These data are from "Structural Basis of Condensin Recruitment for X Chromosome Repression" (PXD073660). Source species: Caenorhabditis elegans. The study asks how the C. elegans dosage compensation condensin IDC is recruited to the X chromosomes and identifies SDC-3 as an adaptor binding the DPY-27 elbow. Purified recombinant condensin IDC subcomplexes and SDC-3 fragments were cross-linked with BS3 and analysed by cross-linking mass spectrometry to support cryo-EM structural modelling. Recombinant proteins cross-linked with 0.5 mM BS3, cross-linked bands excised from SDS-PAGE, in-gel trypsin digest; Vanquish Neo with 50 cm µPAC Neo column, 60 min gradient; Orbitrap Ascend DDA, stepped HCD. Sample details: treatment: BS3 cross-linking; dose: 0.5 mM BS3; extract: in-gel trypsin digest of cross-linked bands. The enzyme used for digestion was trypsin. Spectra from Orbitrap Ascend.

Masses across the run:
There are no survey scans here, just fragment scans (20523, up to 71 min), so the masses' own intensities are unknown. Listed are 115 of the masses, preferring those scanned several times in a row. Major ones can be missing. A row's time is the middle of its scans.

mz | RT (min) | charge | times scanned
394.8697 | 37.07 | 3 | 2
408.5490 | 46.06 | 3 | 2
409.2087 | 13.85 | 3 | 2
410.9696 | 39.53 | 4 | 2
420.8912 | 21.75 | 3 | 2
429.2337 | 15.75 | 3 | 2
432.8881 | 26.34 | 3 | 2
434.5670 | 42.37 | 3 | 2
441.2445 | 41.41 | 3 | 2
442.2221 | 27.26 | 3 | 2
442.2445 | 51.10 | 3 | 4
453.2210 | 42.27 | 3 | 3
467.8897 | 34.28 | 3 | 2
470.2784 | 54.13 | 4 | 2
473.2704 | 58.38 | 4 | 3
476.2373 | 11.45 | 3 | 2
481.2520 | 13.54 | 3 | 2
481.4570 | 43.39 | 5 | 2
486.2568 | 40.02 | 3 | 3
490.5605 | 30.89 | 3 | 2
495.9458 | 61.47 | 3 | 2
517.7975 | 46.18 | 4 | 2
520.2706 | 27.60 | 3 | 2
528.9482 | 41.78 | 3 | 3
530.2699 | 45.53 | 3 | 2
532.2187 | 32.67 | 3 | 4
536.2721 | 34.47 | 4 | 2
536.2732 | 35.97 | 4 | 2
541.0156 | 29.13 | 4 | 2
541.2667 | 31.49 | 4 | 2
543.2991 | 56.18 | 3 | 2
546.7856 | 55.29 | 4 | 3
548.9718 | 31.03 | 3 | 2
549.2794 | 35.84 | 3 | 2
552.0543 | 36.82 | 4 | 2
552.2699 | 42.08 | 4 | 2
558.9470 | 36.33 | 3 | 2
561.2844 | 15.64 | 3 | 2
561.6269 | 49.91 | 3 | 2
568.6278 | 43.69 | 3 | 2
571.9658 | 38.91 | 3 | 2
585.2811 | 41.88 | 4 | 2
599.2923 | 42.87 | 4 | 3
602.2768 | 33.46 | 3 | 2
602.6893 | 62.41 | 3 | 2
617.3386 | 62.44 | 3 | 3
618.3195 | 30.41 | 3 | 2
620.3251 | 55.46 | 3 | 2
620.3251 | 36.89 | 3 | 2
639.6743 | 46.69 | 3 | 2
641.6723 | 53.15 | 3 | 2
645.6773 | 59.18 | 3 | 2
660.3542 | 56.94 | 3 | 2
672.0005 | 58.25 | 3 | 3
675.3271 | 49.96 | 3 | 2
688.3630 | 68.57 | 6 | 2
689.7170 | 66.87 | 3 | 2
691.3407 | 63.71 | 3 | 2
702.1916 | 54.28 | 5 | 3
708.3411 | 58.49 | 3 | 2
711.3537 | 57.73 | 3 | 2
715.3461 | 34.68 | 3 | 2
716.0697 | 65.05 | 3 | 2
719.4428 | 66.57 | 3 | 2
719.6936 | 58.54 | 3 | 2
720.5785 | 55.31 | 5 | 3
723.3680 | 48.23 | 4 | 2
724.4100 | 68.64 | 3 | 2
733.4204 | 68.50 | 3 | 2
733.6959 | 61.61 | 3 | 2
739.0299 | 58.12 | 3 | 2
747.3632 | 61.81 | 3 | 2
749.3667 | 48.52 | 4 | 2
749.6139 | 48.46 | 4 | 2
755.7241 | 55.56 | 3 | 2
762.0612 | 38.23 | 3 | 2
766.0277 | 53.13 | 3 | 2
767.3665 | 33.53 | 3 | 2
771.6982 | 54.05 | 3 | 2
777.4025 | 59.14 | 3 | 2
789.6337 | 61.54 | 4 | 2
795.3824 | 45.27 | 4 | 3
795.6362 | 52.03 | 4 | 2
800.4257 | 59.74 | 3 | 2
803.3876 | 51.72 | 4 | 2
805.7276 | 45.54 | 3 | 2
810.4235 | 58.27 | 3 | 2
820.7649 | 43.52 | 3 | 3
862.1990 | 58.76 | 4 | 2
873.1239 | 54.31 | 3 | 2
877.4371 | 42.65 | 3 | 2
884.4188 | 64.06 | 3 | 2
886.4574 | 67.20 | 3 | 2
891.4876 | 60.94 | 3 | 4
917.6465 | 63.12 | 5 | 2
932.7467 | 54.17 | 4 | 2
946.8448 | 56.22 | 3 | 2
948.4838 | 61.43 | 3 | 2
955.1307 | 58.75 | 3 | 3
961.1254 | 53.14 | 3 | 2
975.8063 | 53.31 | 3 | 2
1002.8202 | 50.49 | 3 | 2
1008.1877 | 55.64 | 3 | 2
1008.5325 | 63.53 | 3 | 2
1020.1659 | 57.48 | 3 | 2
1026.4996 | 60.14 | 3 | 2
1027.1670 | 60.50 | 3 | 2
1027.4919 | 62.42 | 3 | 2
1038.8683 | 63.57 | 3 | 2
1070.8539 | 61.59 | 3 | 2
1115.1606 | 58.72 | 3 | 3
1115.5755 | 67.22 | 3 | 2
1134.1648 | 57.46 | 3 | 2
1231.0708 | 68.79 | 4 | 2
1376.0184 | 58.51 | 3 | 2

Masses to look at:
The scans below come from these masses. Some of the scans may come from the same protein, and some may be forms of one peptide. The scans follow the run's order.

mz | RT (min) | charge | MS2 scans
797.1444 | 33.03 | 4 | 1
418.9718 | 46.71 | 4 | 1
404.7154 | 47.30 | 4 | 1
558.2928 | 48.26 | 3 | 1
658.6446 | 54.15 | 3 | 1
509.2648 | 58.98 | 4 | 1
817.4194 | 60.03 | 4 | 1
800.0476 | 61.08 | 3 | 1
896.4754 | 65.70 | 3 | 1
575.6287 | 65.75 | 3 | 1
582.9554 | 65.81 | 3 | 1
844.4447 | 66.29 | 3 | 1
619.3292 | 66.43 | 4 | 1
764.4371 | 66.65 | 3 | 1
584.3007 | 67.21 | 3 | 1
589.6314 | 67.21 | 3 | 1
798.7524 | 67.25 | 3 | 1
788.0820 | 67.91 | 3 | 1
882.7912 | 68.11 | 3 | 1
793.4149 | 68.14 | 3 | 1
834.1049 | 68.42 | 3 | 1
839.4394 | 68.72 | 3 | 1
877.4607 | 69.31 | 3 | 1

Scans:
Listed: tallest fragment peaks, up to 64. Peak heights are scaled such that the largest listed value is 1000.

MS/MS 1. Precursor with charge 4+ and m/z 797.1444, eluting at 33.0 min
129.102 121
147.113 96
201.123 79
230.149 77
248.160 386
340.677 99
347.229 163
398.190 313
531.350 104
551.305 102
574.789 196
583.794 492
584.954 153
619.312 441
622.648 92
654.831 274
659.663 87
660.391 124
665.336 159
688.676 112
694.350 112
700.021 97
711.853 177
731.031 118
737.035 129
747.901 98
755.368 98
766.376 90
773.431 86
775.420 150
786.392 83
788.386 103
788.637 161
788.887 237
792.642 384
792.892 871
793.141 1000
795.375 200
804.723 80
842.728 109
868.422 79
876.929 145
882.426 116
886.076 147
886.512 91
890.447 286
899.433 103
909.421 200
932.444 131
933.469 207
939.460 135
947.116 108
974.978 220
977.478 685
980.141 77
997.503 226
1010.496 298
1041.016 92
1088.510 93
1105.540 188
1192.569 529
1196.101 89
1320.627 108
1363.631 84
Peak assignments: nothing assigned
Candidates: unidentified

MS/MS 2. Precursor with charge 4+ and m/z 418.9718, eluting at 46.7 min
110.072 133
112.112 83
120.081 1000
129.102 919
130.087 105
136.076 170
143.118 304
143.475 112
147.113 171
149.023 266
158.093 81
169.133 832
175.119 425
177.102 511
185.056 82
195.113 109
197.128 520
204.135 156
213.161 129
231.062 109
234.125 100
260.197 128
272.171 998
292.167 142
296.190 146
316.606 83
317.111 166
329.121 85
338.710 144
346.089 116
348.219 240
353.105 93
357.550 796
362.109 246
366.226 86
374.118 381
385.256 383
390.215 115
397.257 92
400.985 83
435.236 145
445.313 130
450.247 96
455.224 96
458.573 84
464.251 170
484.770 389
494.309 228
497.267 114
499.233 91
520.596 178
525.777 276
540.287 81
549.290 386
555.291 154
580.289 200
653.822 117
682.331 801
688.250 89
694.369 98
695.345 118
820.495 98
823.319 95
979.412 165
Peak assignments: y1-NH3 at 158.093, y1 at 175.119, b2 at 213.161, y2 at 272.171, y3 at 385.256, y12++ at 695.345
Candidates:
1. VLAESSSSNPMK(+57.02)LPR, very low, 25%
2. VLAESSSSNPM(+57.02)KLPR, very low, 5%
3. VLAE(+57.02)SSSSNPMKLPR, very low, 5%
The peaks do not settle the modification site.
Protein: EGF-like domain-containing protein (lrp-2, O01768), if the peptide is right

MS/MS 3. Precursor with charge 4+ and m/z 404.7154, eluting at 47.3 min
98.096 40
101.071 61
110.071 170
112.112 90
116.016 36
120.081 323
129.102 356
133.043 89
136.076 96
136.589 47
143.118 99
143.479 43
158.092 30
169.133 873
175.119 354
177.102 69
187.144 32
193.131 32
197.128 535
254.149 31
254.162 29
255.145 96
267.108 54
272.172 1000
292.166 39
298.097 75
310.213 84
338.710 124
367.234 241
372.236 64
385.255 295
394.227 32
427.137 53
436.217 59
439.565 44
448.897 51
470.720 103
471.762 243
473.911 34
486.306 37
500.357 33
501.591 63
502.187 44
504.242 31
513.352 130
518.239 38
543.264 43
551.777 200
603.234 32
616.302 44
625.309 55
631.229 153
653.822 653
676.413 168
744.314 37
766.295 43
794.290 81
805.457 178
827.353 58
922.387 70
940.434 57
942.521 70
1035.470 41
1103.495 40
Peak assignments: y2++ at 136.589, y1-NH3 at 158.092, y1 at 175.119, y3++ at 193.131, y2-H2O at 254.162, y2-NH3 at 255.145, y2 at 272.172, y3 at 385.255, y8++ at 471.762, y4 at 513.352, b12++ at 616.302, y8 at 942.521, b11 at 1103.495
Candidates:
1. VLAESSSSNPMKLPR, fairly high, 90%
Protein: EGF-like domain-containing protein (lrp-2, O01768)

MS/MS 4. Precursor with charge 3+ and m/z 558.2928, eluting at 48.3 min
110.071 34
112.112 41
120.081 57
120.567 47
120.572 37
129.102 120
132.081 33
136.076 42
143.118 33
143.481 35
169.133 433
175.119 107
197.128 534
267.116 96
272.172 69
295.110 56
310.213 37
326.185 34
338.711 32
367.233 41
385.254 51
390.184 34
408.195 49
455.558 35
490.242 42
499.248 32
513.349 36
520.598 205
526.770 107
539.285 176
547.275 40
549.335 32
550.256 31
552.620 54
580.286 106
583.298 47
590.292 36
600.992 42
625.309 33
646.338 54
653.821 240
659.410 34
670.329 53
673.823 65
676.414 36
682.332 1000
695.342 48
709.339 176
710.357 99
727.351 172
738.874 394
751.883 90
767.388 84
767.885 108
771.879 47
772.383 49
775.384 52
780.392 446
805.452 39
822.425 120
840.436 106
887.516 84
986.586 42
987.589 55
Peak assignments: y1 at 175.119, y2 at 272.172, y3 at 385.254, y4 at 513.349, b5-H2O at 539.285, parent-NH3+++ at 552.620, y12++ at 695.342
Candidates:
1. VLAE(+57.02)SSSSNPMKLPR, very low, 25%
2. VLAESSSSNPM(+57.02)KLPR, very low, 5%
3. (+57.02)-VLAESSSSNPMKLPR, very low, 5%
The peaks do not settle the modification site.
Protein: EGF-like domain-containing protein (lrp-2, O01768), if the peptide is right

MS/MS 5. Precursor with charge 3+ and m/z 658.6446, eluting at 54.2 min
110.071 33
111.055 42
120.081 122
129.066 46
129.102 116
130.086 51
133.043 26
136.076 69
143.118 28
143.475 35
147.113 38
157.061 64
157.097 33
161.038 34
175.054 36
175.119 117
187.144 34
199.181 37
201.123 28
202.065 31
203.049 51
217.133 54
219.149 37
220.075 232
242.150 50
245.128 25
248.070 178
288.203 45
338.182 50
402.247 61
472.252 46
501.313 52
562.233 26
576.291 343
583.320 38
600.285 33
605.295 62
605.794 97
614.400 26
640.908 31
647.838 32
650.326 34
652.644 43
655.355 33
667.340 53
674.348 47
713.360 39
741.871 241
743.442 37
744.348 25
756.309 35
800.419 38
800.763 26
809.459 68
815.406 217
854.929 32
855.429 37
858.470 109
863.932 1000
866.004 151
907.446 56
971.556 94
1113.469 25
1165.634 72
Peak assignments: imm. H at 110.071, imm. F at 120.081, a1 at 133.043, y1 at 175.119, internal-PF-CO at 217.133, a2 at 220.075, internal-PF at 245.128, b2 at 248.070, y3 at 402.247, y4 at 501.313, internal-PFGME at 562.233, y14+++ at 576.291, y9++ at 583.320, y5 at 614.400, y10++ at 647.838, parent-H2O+++ at 652.644, y11++ at 713.360, y12++ at 741.871, y6 at 743.442, internal-PFGMEH(+57.02) at 756.309, y13++ at 815.406, y14-H2O++ at 854.929, y14-NH3++ at 855.429, y7 at 858.470, y14++ at 863.932, y15++ at 907.446, y8 at 971.556, y9 at 1165.634
Candidates:
1. C(+57.02)SPFGMEH(+57.02)LDEIVVQR, fairly high, 90%
Protein: Mitotic chromosome and X-chromosome-associated protein mix-1 (mix-1, Q09591)

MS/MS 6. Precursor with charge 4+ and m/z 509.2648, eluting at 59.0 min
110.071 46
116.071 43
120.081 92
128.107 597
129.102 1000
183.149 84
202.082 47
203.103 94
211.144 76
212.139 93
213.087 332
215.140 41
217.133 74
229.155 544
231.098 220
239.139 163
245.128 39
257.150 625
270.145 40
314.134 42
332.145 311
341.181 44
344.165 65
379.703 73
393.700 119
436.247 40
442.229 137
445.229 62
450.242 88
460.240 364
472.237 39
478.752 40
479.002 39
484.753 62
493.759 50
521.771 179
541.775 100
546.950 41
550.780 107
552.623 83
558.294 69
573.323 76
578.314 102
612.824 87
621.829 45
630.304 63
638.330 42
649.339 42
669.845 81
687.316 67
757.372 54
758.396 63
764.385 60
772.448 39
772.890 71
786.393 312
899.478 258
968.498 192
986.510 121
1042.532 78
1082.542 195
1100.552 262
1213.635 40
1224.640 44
Peak assignments: nothing assigned
Candidates: no reliable match

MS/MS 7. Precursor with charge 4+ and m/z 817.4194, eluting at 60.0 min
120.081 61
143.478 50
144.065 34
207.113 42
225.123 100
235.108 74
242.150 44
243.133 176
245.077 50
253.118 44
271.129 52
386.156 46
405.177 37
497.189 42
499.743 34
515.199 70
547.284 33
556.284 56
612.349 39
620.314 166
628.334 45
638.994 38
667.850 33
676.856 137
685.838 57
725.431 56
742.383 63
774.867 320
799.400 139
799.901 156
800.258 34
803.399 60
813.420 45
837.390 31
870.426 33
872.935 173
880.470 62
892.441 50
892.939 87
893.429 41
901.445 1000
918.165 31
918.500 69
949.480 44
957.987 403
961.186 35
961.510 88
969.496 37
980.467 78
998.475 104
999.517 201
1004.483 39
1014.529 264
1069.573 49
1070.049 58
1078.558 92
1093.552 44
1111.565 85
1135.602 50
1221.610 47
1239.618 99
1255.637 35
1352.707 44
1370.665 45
Peak assignments: nothing assigned
Candidates: no confident match

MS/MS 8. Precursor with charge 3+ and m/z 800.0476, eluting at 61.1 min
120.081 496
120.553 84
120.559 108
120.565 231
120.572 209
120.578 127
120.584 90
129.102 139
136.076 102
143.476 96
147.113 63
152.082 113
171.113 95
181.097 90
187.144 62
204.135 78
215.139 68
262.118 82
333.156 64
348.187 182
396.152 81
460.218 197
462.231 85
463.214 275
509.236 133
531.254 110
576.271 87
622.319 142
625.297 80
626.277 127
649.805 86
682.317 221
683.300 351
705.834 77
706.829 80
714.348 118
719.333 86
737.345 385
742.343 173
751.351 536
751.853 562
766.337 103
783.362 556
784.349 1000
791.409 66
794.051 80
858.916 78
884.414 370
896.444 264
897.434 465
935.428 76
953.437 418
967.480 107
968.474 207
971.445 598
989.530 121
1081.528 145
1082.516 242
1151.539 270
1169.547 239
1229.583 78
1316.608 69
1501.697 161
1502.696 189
Peak assignments: nothing assigned
Candidates: no confident match

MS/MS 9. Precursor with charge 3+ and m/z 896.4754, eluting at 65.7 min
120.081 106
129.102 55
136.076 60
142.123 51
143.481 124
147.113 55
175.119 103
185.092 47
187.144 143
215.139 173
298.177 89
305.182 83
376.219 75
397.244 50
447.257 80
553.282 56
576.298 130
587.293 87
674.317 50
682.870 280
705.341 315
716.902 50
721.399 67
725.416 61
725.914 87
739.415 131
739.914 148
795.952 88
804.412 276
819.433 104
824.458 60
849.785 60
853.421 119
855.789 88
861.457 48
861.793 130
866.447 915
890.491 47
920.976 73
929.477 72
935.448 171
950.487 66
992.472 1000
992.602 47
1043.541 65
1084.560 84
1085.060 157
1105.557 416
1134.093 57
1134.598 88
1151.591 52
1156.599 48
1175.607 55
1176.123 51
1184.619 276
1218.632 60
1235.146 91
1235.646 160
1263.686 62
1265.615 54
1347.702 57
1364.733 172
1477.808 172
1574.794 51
Peak assignments: y1-H2O at 129.102, y1 at 147.113, y3 at 305.182, y4 at 376.219, y5 at 447.257, y11++ at 553.282, y6 at 576.298, y7 at 705.341, y8 at 804.412, y9 at 935.448, y10 at 992.472, y11 at 1105.557, b21++ at 1156.599, y12 at 1218.632
Candidates:
1. GRITTVLNMKPEEILGMVEEAAGTK, high, 99%
Protein: Mitotic chromosome and X-chromosome-associated protein mix-1 (mix-1, Q09591)

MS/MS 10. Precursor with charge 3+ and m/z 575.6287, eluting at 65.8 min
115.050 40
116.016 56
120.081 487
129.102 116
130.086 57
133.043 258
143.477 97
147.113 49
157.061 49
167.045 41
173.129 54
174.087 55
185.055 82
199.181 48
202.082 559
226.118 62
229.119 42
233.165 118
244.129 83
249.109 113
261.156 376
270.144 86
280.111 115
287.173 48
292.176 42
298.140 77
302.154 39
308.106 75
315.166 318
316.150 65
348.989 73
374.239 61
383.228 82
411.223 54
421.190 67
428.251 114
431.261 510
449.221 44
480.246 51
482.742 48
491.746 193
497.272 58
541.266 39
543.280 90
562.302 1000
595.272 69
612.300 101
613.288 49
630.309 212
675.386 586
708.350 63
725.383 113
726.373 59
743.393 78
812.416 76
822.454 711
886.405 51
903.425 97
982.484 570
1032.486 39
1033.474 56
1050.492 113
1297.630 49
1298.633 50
Peak assignments: imm. F at 120.081, y1-H2O at 129.102, y1-NH3 at 130.086, imm. C(cam) at 133.043, y1 at 147.113, a2 at 174.087, b2-NH3 at 185.055, b2 at 202.082, internal-LD at 229.119, y2-NH3 at 244.129, y2 at 261.156, internal-C(+57.02)F-CO at 280.111, a3 at 287.173, b3-NH3 at 298.140, internal-IMG at 302.154, internal-C(+57.02)F at 308.106, b3 at 315.166, internal-LDS at 316.150, y3 at 374.239, b4-NH3 at 411.223, internal-IC(+57.02)F at 421.190, b4 at 428.251, y4 at 431.261, internal-FIMG at 449.221, y8++ at 491.746, b5 at 543.280, y5 at 562.302, b6-H2O at 612.300, b6-NH3 at 613.288, b6 at 630.309, y6 at 675.386, b7-H2O at 725.383, b7-NH3 at 726.373, b7 at 743.393, y7 at 822.454, b8-NH3 at 886.405, b8 at 903.425, y8 at 982.484, b9-H2O at 1032.486, b9-NH3 at 1033.474, b9 at 1050.492, y11 at 1297.630, y11 13C at 1298.633
Candidates:
1. SNILDSIC(+57.02)FIMGINK, high, 99%
Protein: Mitotic chromosome and X-chromosome-associated protein mix-1 (mix-1, Q09591)

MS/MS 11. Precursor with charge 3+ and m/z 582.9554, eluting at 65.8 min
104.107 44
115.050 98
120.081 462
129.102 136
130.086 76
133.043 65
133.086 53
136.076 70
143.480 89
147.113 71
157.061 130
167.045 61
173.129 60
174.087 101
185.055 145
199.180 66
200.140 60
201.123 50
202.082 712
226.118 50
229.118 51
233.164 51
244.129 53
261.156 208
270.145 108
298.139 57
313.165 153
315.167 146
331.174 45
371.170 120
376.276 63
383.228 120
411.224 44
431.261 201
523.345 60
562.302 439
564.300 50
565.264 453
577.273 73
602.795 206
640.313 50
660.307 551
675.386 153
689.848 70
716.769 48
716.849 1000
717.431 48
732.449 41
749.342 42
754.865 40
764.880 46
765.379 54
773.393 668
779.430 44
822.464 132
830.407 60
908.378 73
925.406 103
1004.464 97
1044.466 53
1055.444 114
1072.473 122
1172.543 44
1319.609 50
Against scan 10, this peptide measures about 21.98 Da heavier. Shared peaks include that scan's b2, b3, y1, y2, y4, y5 and y6. Moved by the same mass: scan 10's b5 to 565.264, b7 to 765.379, b8 to 925.406, b9 to 1072.473, y11 to 1319.609.
Peak assignments: imm. F at 120.081, y1-H2O at 129.102, y1-NH3 at 130.086, imm. C(cam) at 133.043, y1 at 147.113, internal-SI-CO at 173.129, a2 at 174.087, b2-NH3 at 185.055, internal-SI at 201.123, b2 at 202.082, y2-NH3 at 244.129, y2 at 261.156, b3-NH3 at 298.139, b3 at 315.167, b4-NH3 at 411.224, y4 at 431.261, y5 at 562.302, b5 at 565.264, y11++ at 660.307, y6 at 675.386, y12++ at 716.849, y13-NH3++ at 764.880, b7 at 765.379, y13++ at 773.393, y14++ at 830.407, b8-NH3 at 908.378, b8 at 925.406, b9-NH3 at 1055.444, b9 at 1072.473, y11 at 1319.609
Candidates:
1. SNILDSIC(+57.02)FIMGINK, carrying a sodium ion in place of a proton (+21.982 Da) at an undetermined site, fairly high, 90%
Protein: Mitotic chromosome and X-chromosome-associated protein mix-1 (mix-1, Q09591)

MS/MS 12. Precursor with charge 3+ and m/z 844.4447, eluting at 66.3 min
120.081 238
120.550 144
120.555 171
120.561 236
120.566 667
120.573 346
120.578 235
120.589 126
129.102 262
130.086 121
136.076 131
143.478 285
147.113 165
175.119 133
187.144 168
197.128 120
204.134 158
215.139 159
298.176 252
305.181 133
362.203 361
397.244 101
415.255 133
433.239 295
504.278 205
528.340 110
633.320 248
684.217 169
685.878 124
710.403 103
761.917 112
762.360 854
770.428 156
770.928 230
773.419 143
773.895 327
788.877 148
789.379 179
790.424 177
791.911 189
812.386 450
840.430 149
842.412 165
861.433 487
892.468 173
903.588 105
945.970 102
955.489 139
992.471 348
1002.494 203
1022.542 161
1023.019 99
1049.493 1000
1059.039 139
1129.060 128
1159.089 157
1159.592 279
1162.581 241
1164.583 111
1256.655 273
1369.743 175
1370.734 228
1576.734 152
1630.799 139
Peak assignments: nothing assigned
Candidates: unknown

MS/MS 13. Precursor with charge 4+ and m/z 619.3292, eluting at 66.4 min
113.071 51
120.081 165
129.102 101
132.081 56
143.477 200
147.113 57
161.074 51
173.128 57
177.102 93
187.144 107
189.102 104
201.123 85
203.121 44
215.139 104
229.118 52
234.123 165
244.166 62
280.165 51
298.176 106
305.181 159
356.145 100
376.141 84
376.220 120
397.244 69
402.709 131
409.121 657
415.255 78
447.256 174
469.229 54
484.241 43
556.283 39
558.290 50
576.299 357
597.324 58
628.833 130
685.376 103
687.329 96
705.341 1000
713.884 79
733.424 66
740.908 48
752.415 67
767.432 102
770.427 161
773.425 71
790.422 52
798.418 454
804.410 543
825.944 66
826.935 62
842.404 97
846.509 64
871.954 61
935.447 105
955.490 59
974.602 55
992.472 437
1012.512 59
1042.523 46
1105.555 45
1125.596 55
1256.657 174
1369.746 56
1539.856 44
Relative to scan 9, this peptide measures about 213.12 Da lighter. Shared peaks include scan 9's y4, y5, y6, y7, y8, y9, y10 and y11.
Peak assignments: y1-H2O at 129.102, y1 at 147.113, internal-TV-CO at 173.128, a2 at 187.144, internal-TV at 201.123, b2 at 215.139, internal-VE at 229.118, b3-H2O at 298.176, y3 at 305.181, internal-PEE at 356.145, y4 at 376.220, b4-H2O at 397.244, y8++ at 402.709, b4 at 415.255, y5 at 447.256, internal-PEEI at 469.229, internal-KPEE at 484.241, y6-H2O at 558.290, y6 at 576.299, b11++ at 628.833, b12++ at 685.376, y7-H2O at 687.329, y7 at 705.341, b14++ at 770.427, b7 at 773.425, y8 at 804.410, b15-H2O++ at 826.935, y9 at 935.447, y10 at 992.472, y11 at 1105.555, b11 at 1256.657, b12 at 1369.746, b14 at 1539.856
Candidates:
1. ITTVLNMKPEEILGMVEEAAGTK, high, 99%
Protein: Mitotic chromosome and X-chromosome-associated protein mix-1 (mix-1, Q09591)

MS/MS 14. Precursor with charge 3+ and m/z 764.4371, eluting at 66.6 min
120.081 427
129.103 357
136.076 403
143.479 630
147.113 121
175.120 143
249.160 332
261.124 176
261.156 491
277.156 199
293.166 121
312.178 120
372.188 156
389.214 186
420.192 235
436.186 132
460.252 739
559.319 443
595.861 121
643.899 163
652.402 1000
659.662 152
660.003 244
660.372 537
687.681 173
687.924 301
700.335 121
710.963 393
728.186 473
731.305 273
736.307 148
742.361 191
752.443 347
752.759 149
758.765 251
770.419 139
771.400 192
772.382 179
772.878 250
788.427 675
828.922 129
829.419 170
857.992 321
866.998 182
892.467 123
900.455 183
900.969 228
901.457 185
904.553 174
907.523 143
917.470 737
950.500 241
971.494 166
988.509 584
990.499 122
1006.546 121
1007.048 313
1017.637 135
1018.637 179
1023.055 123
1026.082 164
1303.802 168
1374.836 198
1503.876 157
Peak assignments: nothing assigned
Candidates: no peptide assigned

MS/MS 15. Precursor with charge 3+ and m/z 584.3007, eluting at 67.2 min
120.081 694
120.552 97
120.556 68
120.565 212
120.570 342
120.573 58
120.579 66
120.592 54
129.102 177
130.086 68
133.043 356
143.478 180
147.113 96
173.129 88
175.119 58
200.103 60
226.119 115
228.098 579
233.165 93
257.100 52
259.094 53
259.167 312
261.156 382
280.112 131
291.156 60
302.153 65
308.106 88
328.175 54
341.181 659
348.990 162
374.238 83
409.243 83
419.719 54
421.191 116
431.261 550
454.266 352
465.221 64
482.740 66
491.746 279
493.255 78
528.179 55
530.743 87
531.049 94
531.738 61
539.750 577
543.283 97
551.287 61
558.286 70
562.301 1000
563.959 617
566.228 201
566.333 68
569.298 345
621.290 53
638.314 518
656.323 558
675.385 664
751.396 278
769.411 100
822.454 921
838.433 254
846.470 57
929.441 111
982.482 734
Compared with scan 10, the neutral mass is about 26.02 Da heavier. Recurring here: scan 10's y2, y3, y4, y5, y6, y7, y8 and y8++. Shifted by that mass: that scan's b2 to 228.098, b3 to 341.181, b4 to 454.266, b5 to 569.298, b6 to 656.323.
Peak assignments: imm. F at 120.081, y1-H2O at 129.102, y1-NH3 at 130.086, imm. C(cam) at 133.043, y1 at 147.113, a2 at 200.103, b2 at 228.098, y2 at 261.156, internal-C(+57.02)F-CO at 280.112, internal-IMG at 302.153, internal-C(+57.02)F at 308.106, b3 at 341.181, y3 at 374.238, internal-IC(+57.02)F at 421.191, y4 at 431.261, b4 at 454.266, y8++ at 491.746, b5-H2O at 551.287, y5 at 562.301, b5 at 569.298, b6-H2O at 638.314, b6 at 656.323, y6 at 675.385, b7-H2O at 751.396, b7 at 769.411, y7 at 822.454, b8 at 929.441, y8 at 982.482
Candidates:
1. (+26.02)-SNILDSIC(+57.02)FIMGINK, fairly high, 85%
Protein: Mitotic chromosome and X-chromosome-associated protein mix-1 (mix-1, Q09591)

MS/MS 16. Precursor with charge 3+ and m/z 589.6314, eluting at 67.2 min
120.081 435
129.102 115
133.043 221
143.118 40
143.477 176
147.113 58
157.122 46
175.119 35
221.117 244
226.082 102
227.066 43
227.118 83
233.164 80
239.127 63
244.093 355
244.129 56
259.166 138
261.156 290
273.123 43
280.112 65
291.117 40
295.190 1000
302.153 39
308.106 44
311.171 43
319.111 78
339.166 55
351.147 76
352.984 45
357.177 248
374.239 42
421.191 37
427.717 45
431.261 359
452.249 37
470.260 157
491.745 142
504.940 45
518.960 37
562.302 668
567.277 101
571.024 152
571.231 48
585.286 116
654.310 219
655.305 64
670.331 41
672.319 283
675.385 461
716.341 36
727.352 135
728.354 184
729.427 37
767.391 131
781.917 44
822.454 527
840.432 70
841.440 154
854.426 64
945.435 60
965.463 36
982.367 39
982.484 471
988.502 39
Relative to scan 10, the neutral mass is about 42.01 Da heavier. Shared peaks include that scan's y2, y3, y4, y5, y6, y7, y8 and y8++. Shifted by that mass: scan 10's b2 to 244.093, b3 to 357.177, b4 to 470.260, b5 to 585.286, b6 to 672.319.
Peak assignments: imm. F at 120.081, y1-H2O at 129.102, imm. C(cam) at 133.043, y1 at 147.113, b2-H2O at 226.082, b2-NH3 at 227.066, b2 at 244.093, y2-NH3 at 244.129, y2 at 261.156, internal-C(+57.02)F-CO at 280.112, internal-IMG at 302.153, internal-C(+57.02)F at 308.106, b3-H2O at 339.166, b3 at 357.177, y3 at 374.239, internal-IC(+57.02)F at 421.191, y4 at 431.261, b4-H2O at 452.249, b4 at 470.260, y8++ at 491.745, y5 at 562.302, b5-H2O at 567.277, b5 at 585.286, b6-H2O at 654.310, b6 at 672.319, y6 at 675.385, b7-H2O at 767.391, y7 at 822.454, b8 at 945.435, y8-NH3 at 965.463, y8 at 982.484
Candidates:
1. (+42.01)-SNILDSIC(+57.02)FIMGINK, medium, 75%
Protein: Mitotic chromosome and X-chromosome-associated protein mix-1 (mix-1, Q09591), if the peptide is right

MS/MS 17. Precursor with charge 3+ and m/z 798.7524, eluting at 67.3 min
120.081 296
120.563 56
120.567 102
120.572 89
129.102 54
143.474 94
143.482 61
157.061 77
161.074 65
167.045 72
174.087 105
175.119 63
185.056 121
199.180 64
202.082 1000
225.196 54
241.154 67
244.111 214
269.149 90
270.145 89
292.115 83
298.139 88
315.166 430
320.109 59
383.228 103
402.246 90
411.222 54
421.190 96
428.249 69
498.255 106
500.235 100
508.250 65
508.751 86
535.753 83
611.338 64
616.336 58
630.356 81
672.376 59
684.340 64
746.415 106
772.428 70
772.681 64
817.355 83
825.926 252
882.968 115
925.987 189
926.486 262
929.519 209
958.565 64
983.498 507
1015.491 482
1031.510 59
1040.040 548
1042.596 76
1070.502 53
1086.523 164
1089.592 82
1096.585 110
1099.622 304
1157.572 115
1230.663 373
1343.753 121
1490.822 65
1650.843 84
Peak assignments: imm. F at 120.081, a2 at 174.087, y1 at 175.119, b2-NH3 at 185.056, b2 at 202.082, b3-NH3 at 298.139, b3 at 315.166, y3 at 402.246, b4-NH3 at 411.222, internal-IC(+57.02)F at 421.190, b4 at 428.249, y5 at 630.356, y12++ at 746.415, y15++ at 926.486
Candidates:
1. SNILDSIC(+57.02)FIM(+15.99)GINK(+42.05)LDNIR, very low, 30%
Protein: Mitotic chromosome and X-chromosome-associated protein mix-1 (mix-1, Q09591), if the peptide is right

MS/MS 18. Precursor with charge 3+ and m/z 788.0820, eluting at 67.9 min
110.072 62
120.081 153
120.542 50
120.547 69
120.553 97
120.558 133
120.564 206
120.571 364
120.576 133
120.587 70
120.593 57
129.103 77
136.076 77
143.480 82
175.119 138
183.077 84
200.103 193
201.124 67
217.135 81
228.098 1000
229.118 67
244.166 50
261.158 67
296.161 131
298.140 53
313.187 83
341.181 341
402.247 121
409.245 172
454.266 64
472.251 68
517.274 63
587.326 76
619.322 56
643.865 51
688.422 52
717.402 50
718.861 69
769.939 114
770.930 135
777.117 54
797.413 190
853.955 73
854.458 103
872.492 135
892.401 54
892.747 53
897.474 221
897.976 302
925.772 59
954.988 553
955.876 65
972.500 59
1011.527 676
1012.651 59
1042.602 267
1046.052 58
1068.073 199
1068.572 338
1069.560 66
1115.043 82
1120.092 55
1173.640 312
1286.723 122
Compared with scan 15, this peptide measures about 611.34 Da heavier. Shared peaks include that scan's b2, b3 and b4. Moved by the same mass, divided by the ion's charge: that scan's y2 to 872.492 (y7 here), y4 to 1042.602 (y9 here), y5 to 1173.640 (y10 here), y6 to 1286.723 (y11 here), y8++ to 797.413 (y13++ here).
Peak assignments: imm. F at 120.081, y1 at 175.119, a2 at 200.103, internal-SI at 201.124, b2 at 228.098, internal-LD at 229.118, internal-FI at 261.158, a3 at 313.187, b3 at 341.181, y3 at 402.247, b4 at 454.266, y4 at 517.274, y10++ at 587.326, y11++ at 643.865, y12++ at 717.402, y13++ at 797.413, y14++ at 853.955, y14++ 13C at 854.458, y7 at 872.492, y15++ at 897.474, y15++ 13C at 897.976, y16++ at 954.988, y17++ at 1011.527, y9 at 1042.602, y18++ at 1068.073, y18++ 13C at 1068.572, y10 at 1173.640, y11 at 1286.723
Candidates:
1. (+26.02)-SNILDSIC(+57.02)FIMGINKLDNIR, medium, 70%
Protein: Mitotic chromosome and X-chromosome-associated protein mix-1 (mix-1, Q09591), if the peptide is right

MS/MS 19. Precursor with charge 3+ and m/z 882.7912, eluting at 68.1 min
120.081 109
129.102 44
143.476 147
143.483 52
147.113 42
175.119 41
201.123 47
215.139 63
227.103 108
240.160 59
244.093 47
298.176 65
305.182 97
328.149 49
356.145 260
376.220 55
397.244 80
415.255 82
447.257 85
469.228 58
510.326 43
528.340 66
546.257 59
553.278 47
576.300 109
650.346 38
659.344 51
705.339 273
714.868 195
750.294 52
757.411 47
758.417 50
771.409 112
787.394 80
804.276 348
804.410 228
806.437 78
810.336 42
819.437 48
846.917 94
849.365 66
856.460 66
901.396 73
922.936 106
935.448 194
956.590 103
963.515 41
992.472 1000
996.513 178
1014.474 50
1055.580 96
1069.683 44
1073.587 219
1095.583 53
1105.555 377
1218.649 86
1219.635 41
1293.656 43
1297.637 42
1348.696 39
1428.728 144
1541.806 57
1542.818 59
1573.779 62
Compared with scan 9, this peptide measures about 41.05 Da lighter. Shared peaks include scan 9's y6, y7, y8, y9, y10, y11, y11++ and y12.
Peak assignments: y1-H2O at 129.102, y1 at 147.113, internal-TV at 201.123, internal-IT at 215.139, internal-PE at 227.103, y3 at 305.182, internal-PEE at 356.145, y4 at 376.220, internal-ITTV at 415.255, y5 at 447.257, internal-PEEI at 469.228, y11++ at 553.278, y6 at 576.300, b11++ at 650.346, y7 at 705.339, b12++ at 714.868, b13++ at 771.409, y15++ at 787.394, y8 at 804.410, b14-NH3++ at 819.437, b15++ at 856.460, y9 at 935.448, y10 at 992.472, y11 at 1105.555, y12 at 1218.649, b12 at 1428.728, y15 at 1573.779
Candidates:
1. RITTVLNM(+15.99)KPEEILGMVEEAAGTK, fairly high, 90%
Protein: Mitotic chromosome and X-chromosome-associated protein mix-1 (mix-1, Q09591)

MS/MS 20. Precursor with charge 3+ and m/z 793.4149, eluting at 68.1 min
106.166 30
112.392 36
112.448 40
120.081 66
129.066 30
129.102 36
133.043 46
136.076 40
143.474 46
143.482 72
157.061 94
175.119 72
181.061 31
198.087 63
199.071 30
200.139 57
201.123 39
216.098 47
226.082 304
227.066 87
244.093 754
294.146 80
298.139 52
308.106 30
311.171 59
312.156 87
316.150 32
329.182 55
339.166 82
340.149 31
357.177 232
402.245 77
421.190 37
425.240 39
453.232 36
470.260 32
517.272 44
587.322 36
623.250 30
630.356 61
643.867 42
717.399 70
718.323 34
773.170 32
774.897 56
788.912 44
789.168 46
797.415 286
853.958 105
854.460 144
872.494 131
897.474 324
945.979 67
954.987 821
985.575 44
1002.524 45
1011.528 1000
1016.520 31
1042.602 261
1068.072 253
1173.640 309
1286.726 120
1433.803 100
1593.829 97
Peak assignments: imm. F at 120.081, imm. C(cam) at 133.043, y1 at 175.119, internal-SI at 201.123, a2 at 216.098, b2-H2O at 226.082, b2-NH3 at 227.066, b2 at 244.093, internal-LDS-H2O at 298.139, internal-C(+57.02)F at 308.106, internal-LDS at 316.150, a3 at 329.182, b3-H2O at 339.166, b3-NH3 at 340.149, b3 at 357.177, y3 at 402.245, internal-IC(+57.02)F at 421.190, b4-NH3 at 453.232, b4 at 470.260, y4 at 517.272, y10++ at 587.322, y5 at 630.356, y11++ at 643.867, y12++ at 717.399, y13++ at 797.415, y14++ at 853.958, y14++ 13C at 854.460, y7 at 872.494, y15++ at 897.474, y16-H2O++ at 945.979, y16++ at 954.987, y8 at 985.575, y17-H2O++ at 1002.524, y17++ at 1011.528, y9 at 1042.602, y18++ at 1068.072, y10 at 1173.640, y11 at 1286.726, y12 at 1433.803, y13 at 1593.829
Candidates:
1. (+42.01)-SNILDSIC(+57.02)FIMGINKLDNIR, medium, 65%
Protein: Mitotic chromosome and X-chromosome-associated protein mix-1 (mix-1, Q09591), if the peptide is right

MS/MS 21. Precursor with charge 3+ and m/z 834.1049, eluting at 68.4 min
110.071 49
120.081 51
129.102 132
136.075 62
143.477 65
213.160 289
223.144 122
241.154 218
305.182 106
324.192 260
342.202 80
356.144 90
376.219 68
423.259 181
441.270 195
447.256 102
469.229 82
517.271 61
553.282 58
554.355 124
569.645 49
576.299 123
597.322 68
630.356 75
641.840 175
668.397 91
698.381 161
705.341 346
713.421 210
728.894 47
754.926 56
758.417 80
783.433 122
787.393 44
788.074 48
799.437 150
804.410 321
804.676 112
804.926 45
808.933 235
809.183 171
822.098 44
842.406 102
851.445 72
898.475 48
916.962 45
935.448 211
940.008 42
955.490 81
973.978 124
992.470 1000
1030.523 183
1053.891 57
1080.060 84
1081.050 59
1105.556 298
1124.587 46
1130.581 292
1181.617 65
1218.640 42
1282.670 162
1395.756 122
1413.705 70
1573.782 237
Compared with scan 13, the neutral mass is about 26.01 Da heavier. The peaks in common include that scan's y4, y5, y6, y7, y8, y9, y10 and y11. Moved by the same mass, divided by the ion's charge: that scan's b4 to 441.270, b7 to 799.437, b11 to 1282.670, b11++ to 641.840, b12 to 1395.756.
Peak assignments: y1-H2O at 129.102, a2 at 213.160, b2-H2O at 223.144, b2 at 241.154, y3 at 305.182, b3-H2O at 324.192, b3 at 342.202, internal-PEE at 356.144, y4 at 376.219, b4-H2O at 423.259, b4 at 441.270, y5 at 447.256, internal-PEEI at 469.229, y11++ at 553.282, b5 at 554.355, y6 at 576.299, b11++ at 641.840, b6 at 668.397, b12++ at 698.381, y7 at 705.341, b13++ at 754.926, b14++ at 783.433, y15++ at 787.393, b7 at 799.437, y8 at 804.410, y16++ at 851.445, y17++ at 916.962, y9 at 935.448, y18++ at 973.978, y10 at 992.470, y19++ at 1030.523, y20++ at 1080.060, y11 at 1105.556, y21++ at 1130.581, y12 at 1218.640, b11 at 1282.670, b12 at 1395.756, y15 at 1573.782
Candidates:
1. (+26.02)-ITTVLNMKPEEILGMVEEAAGTK, medium, 80%
Protein: Mitotic chromosome and X-chromosome-associated protein mix-1 (mix-1, Q09591), if the peptide is right

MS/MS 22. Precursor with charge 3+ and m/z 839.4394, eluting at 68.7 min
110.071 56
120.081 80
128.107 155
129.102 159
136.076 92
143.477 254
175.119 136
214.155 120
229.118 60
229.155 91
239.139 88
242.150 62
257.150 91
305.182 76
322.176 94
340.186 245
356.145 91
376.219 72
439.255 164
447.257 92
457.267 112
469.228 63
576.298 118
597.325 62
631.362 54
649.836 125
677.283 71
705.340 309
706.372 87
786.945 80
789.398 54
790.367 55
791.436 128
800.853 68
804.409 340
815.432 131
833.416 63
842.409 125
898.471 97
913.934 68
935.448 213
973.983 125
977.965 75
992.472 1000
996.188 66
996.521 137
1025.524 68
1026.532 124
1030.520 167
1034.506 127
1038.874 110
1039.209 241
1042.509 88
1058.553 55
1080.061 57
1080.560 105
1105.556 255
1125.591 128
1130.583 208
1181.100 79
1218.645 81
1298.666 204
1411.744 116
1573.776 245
Relative to scan 13, the neutral mass is about 42.01 Da heavier. The peaks in common include scan 13's y4, y5, y6, y7, y8, y9, y10 and y11. Moved by the same mass, divided by the ion's charge: scan 13's b2 to 257.150, b4 to 457.267, b7 to 815.432, b11 to 1298.666, b11++ to 649.836.
Peak assignments: a1 at 128.107, y1-H2O at 129.102, internal-VE at 229.118, a2 at 229.155, b2-H2O at 239.139, b2 at 257.150, y3 at 305.182, b3-H2O at 340.186, internal-PEE at 356.145, y4 at 376.219, b4-H2O at 439.255, y5 at 447.257, b4 at 457.267, internal-PEEI at 469.228, y6 at 576.298, b11++ at 649.836, y7 at 705.340, b12++ at 706.372, b14++ at 791.436, y8 at 804.409, b7 at 815.432, y9 at 935.448, y18++ at 973.983, y10 at 992.472, b18-H2O++ at 1026.532, y19++ at 1030.520, y20++ at 1080.061, y20++ 13C at 1080.560, y11 at 1105.556, y21++ at 1130.583, y22++ at 1181.100, y12 at 1218.645, b11 at 1298.666, b12 at 1411.744, y15 at 1573.776
Candidates:
1. (+42.01)-ITTVLNMKPEEILGMVEEAAGTK, medium, 80%
Protein: Mitotic chromosome and X-chromosome-associated protein mix-1 (mix-1, Q09591), if the peptide is right

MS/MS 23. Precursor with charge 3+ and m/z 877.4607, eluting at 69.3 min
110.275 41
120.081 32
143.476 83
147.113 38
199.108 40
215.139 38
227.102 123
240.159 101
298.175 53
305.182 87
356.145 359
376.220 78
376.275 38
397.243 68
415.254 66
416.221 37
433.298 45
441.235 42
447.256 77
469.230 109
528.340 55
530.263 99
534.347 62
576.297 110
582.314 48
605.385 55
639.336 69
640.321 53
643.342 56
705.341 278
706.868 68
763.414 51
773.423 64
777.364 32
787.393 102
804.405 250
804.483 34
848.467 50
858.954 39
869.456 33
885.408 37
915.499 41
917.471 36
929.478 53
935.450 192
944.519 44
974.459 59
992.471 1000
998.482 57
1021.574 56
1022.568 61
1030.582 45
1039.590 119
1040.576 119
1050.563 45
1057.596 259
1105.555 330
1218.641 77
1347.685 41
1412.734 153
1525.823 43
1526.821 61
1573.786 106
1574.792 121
Compared with scan 19, this peptide measures about 15.99 Da lighter. The peaks in common include scan 19's y7, y8, y9, y10, y11, y12, y15 and y15++. Shifted by that mass, divided by the ion's charge: scan 19's b13++ to 763.414, b15++ to 848.467.
Peak assignments: y1 at 147.113, internal-PE-CO at 199.108, internal-IT at 215.139, internal-PE at 227.102, y3 at 305.182, internal-PEE at 356.145, y4 at 376.220, internal-ITTV at 415.254, y5 at 447.256, internal-PEEI at 469.230, y6 at 576.297, internal-PEEIL at 582.314, internal-PEEILG at 639.336, y7 at 705.341, b13++ at 763.414, y15++ at 787.393, y8 at 804.405, b15++ at 848.467, y9 at 935.450, y10-H2O at 974.459, y10 at 992.471, y11 at 1105.555, y12 at 1218.641, y13 at 1347.685, b13 at 1525.823, b13 13C at 1526.821, y15 at 1573.786, y15 13C at 1574.792
Candidates:
1. RITTVLNMKPEEILGMVEEAAGTK, fairly high, 90%
Protein: Mitotic chromosome and X-chromosome-associated protein mix-1 (mix-1, Q09591)

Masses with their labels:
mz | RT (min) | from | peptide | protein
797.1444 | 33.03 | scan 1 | unknown | -
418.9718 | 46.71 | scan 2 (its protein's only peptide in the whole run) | VLAESSSSNPMK(+57.02)LPR (only a guess) | lrp-2, if the peptide is right (rests on one peptide)
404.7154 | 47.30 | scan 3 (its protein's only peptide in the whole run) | VLAESSSSNPMKLPR | lrp-2 (rests on one peptide)
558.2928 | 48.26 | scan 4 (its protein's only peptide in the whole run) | VLAE(+57.02)SSSSNPMKLPR (only a guess) | lrp-2, if the peptide is right (rests on one peptide)
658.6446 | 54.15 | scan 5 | C(+57.02)SPFGMEH(+57.02)LDEIVVQR | mix-1
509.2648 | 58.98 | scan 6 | unknown | -
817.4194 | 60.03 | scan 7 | unknown | -
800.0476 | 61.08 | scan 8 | unknown | -
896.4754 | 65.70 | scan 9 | GRITTVLNMKPEEILGMVEEAAGTK | mix-1
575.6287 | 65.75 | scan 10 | SNILDSIC(+57.02)FIMGINK | mix-1
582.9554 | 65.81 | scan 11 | SNILDSIC(+57.02)FIMGINK with a sodium ion in place of a proton (+21.982 Da) (unlocalised) | mix-1
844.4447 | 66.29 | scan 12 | unknown | -
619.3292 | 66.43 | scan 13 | ITTVLNMKPEEILGMVEEAAGTK | mix-1
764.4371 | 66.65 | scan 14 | unknown | -
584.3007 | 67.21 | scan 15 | (+26.02)-SNILDSIC(+57.02)FIMGINK | mix-1
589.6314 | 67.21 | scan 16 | (+42.01)-SNILDSIC(+57.02)FIMGINK (uncertain) | mix-1, if the peptide is right
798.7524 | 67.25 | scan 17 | SNILDSIC(+57.02)FIM(+15.99)GINK(+42.05)LDNIR (only a guess) | mix-1, if the peptide is right
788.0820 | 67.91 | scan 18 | (+26.02)-SNILDSIC(+57.02)FIMGINKLDNIR (uncertain) | mix-1, if the peptide is right
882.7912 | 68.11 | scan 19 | RITTVLNM(+15.99)KPEEILGMVEEAAGTK | mix-1
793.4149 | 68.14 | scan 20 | (+42.01)-SNILDSIC(+57.02)FIMGINKLDNIR (uncertain) | mix-1, if the peptide is right
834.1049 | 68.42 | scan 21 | (+26.02)-ITTVLNMKPEEILGMVEEAAGTK (uncertain) | mix-1, if the peptide is right
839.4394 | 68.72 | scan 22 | (+42.01)-ITTVLNMKPEEILGMVEEAAGTK (uncertain) | mix-1, if the peptide is right
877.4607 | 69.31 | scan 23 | RITTVLNMKPEEILGMVEEAAGTK | mix-1

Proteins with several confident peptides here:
- Scans 5, 9, 10, 11, 13, 15, 19 and 23: 5 peptides of Mitotic chromosome and X-chromosome-associated protein mix-1 (mix-1, Q09591). These scans cover residues 39-53, 86-101 and 149-173 of its 1244 residues. Scans 16, 17, 18, 20, 21 and 22 may belong here too.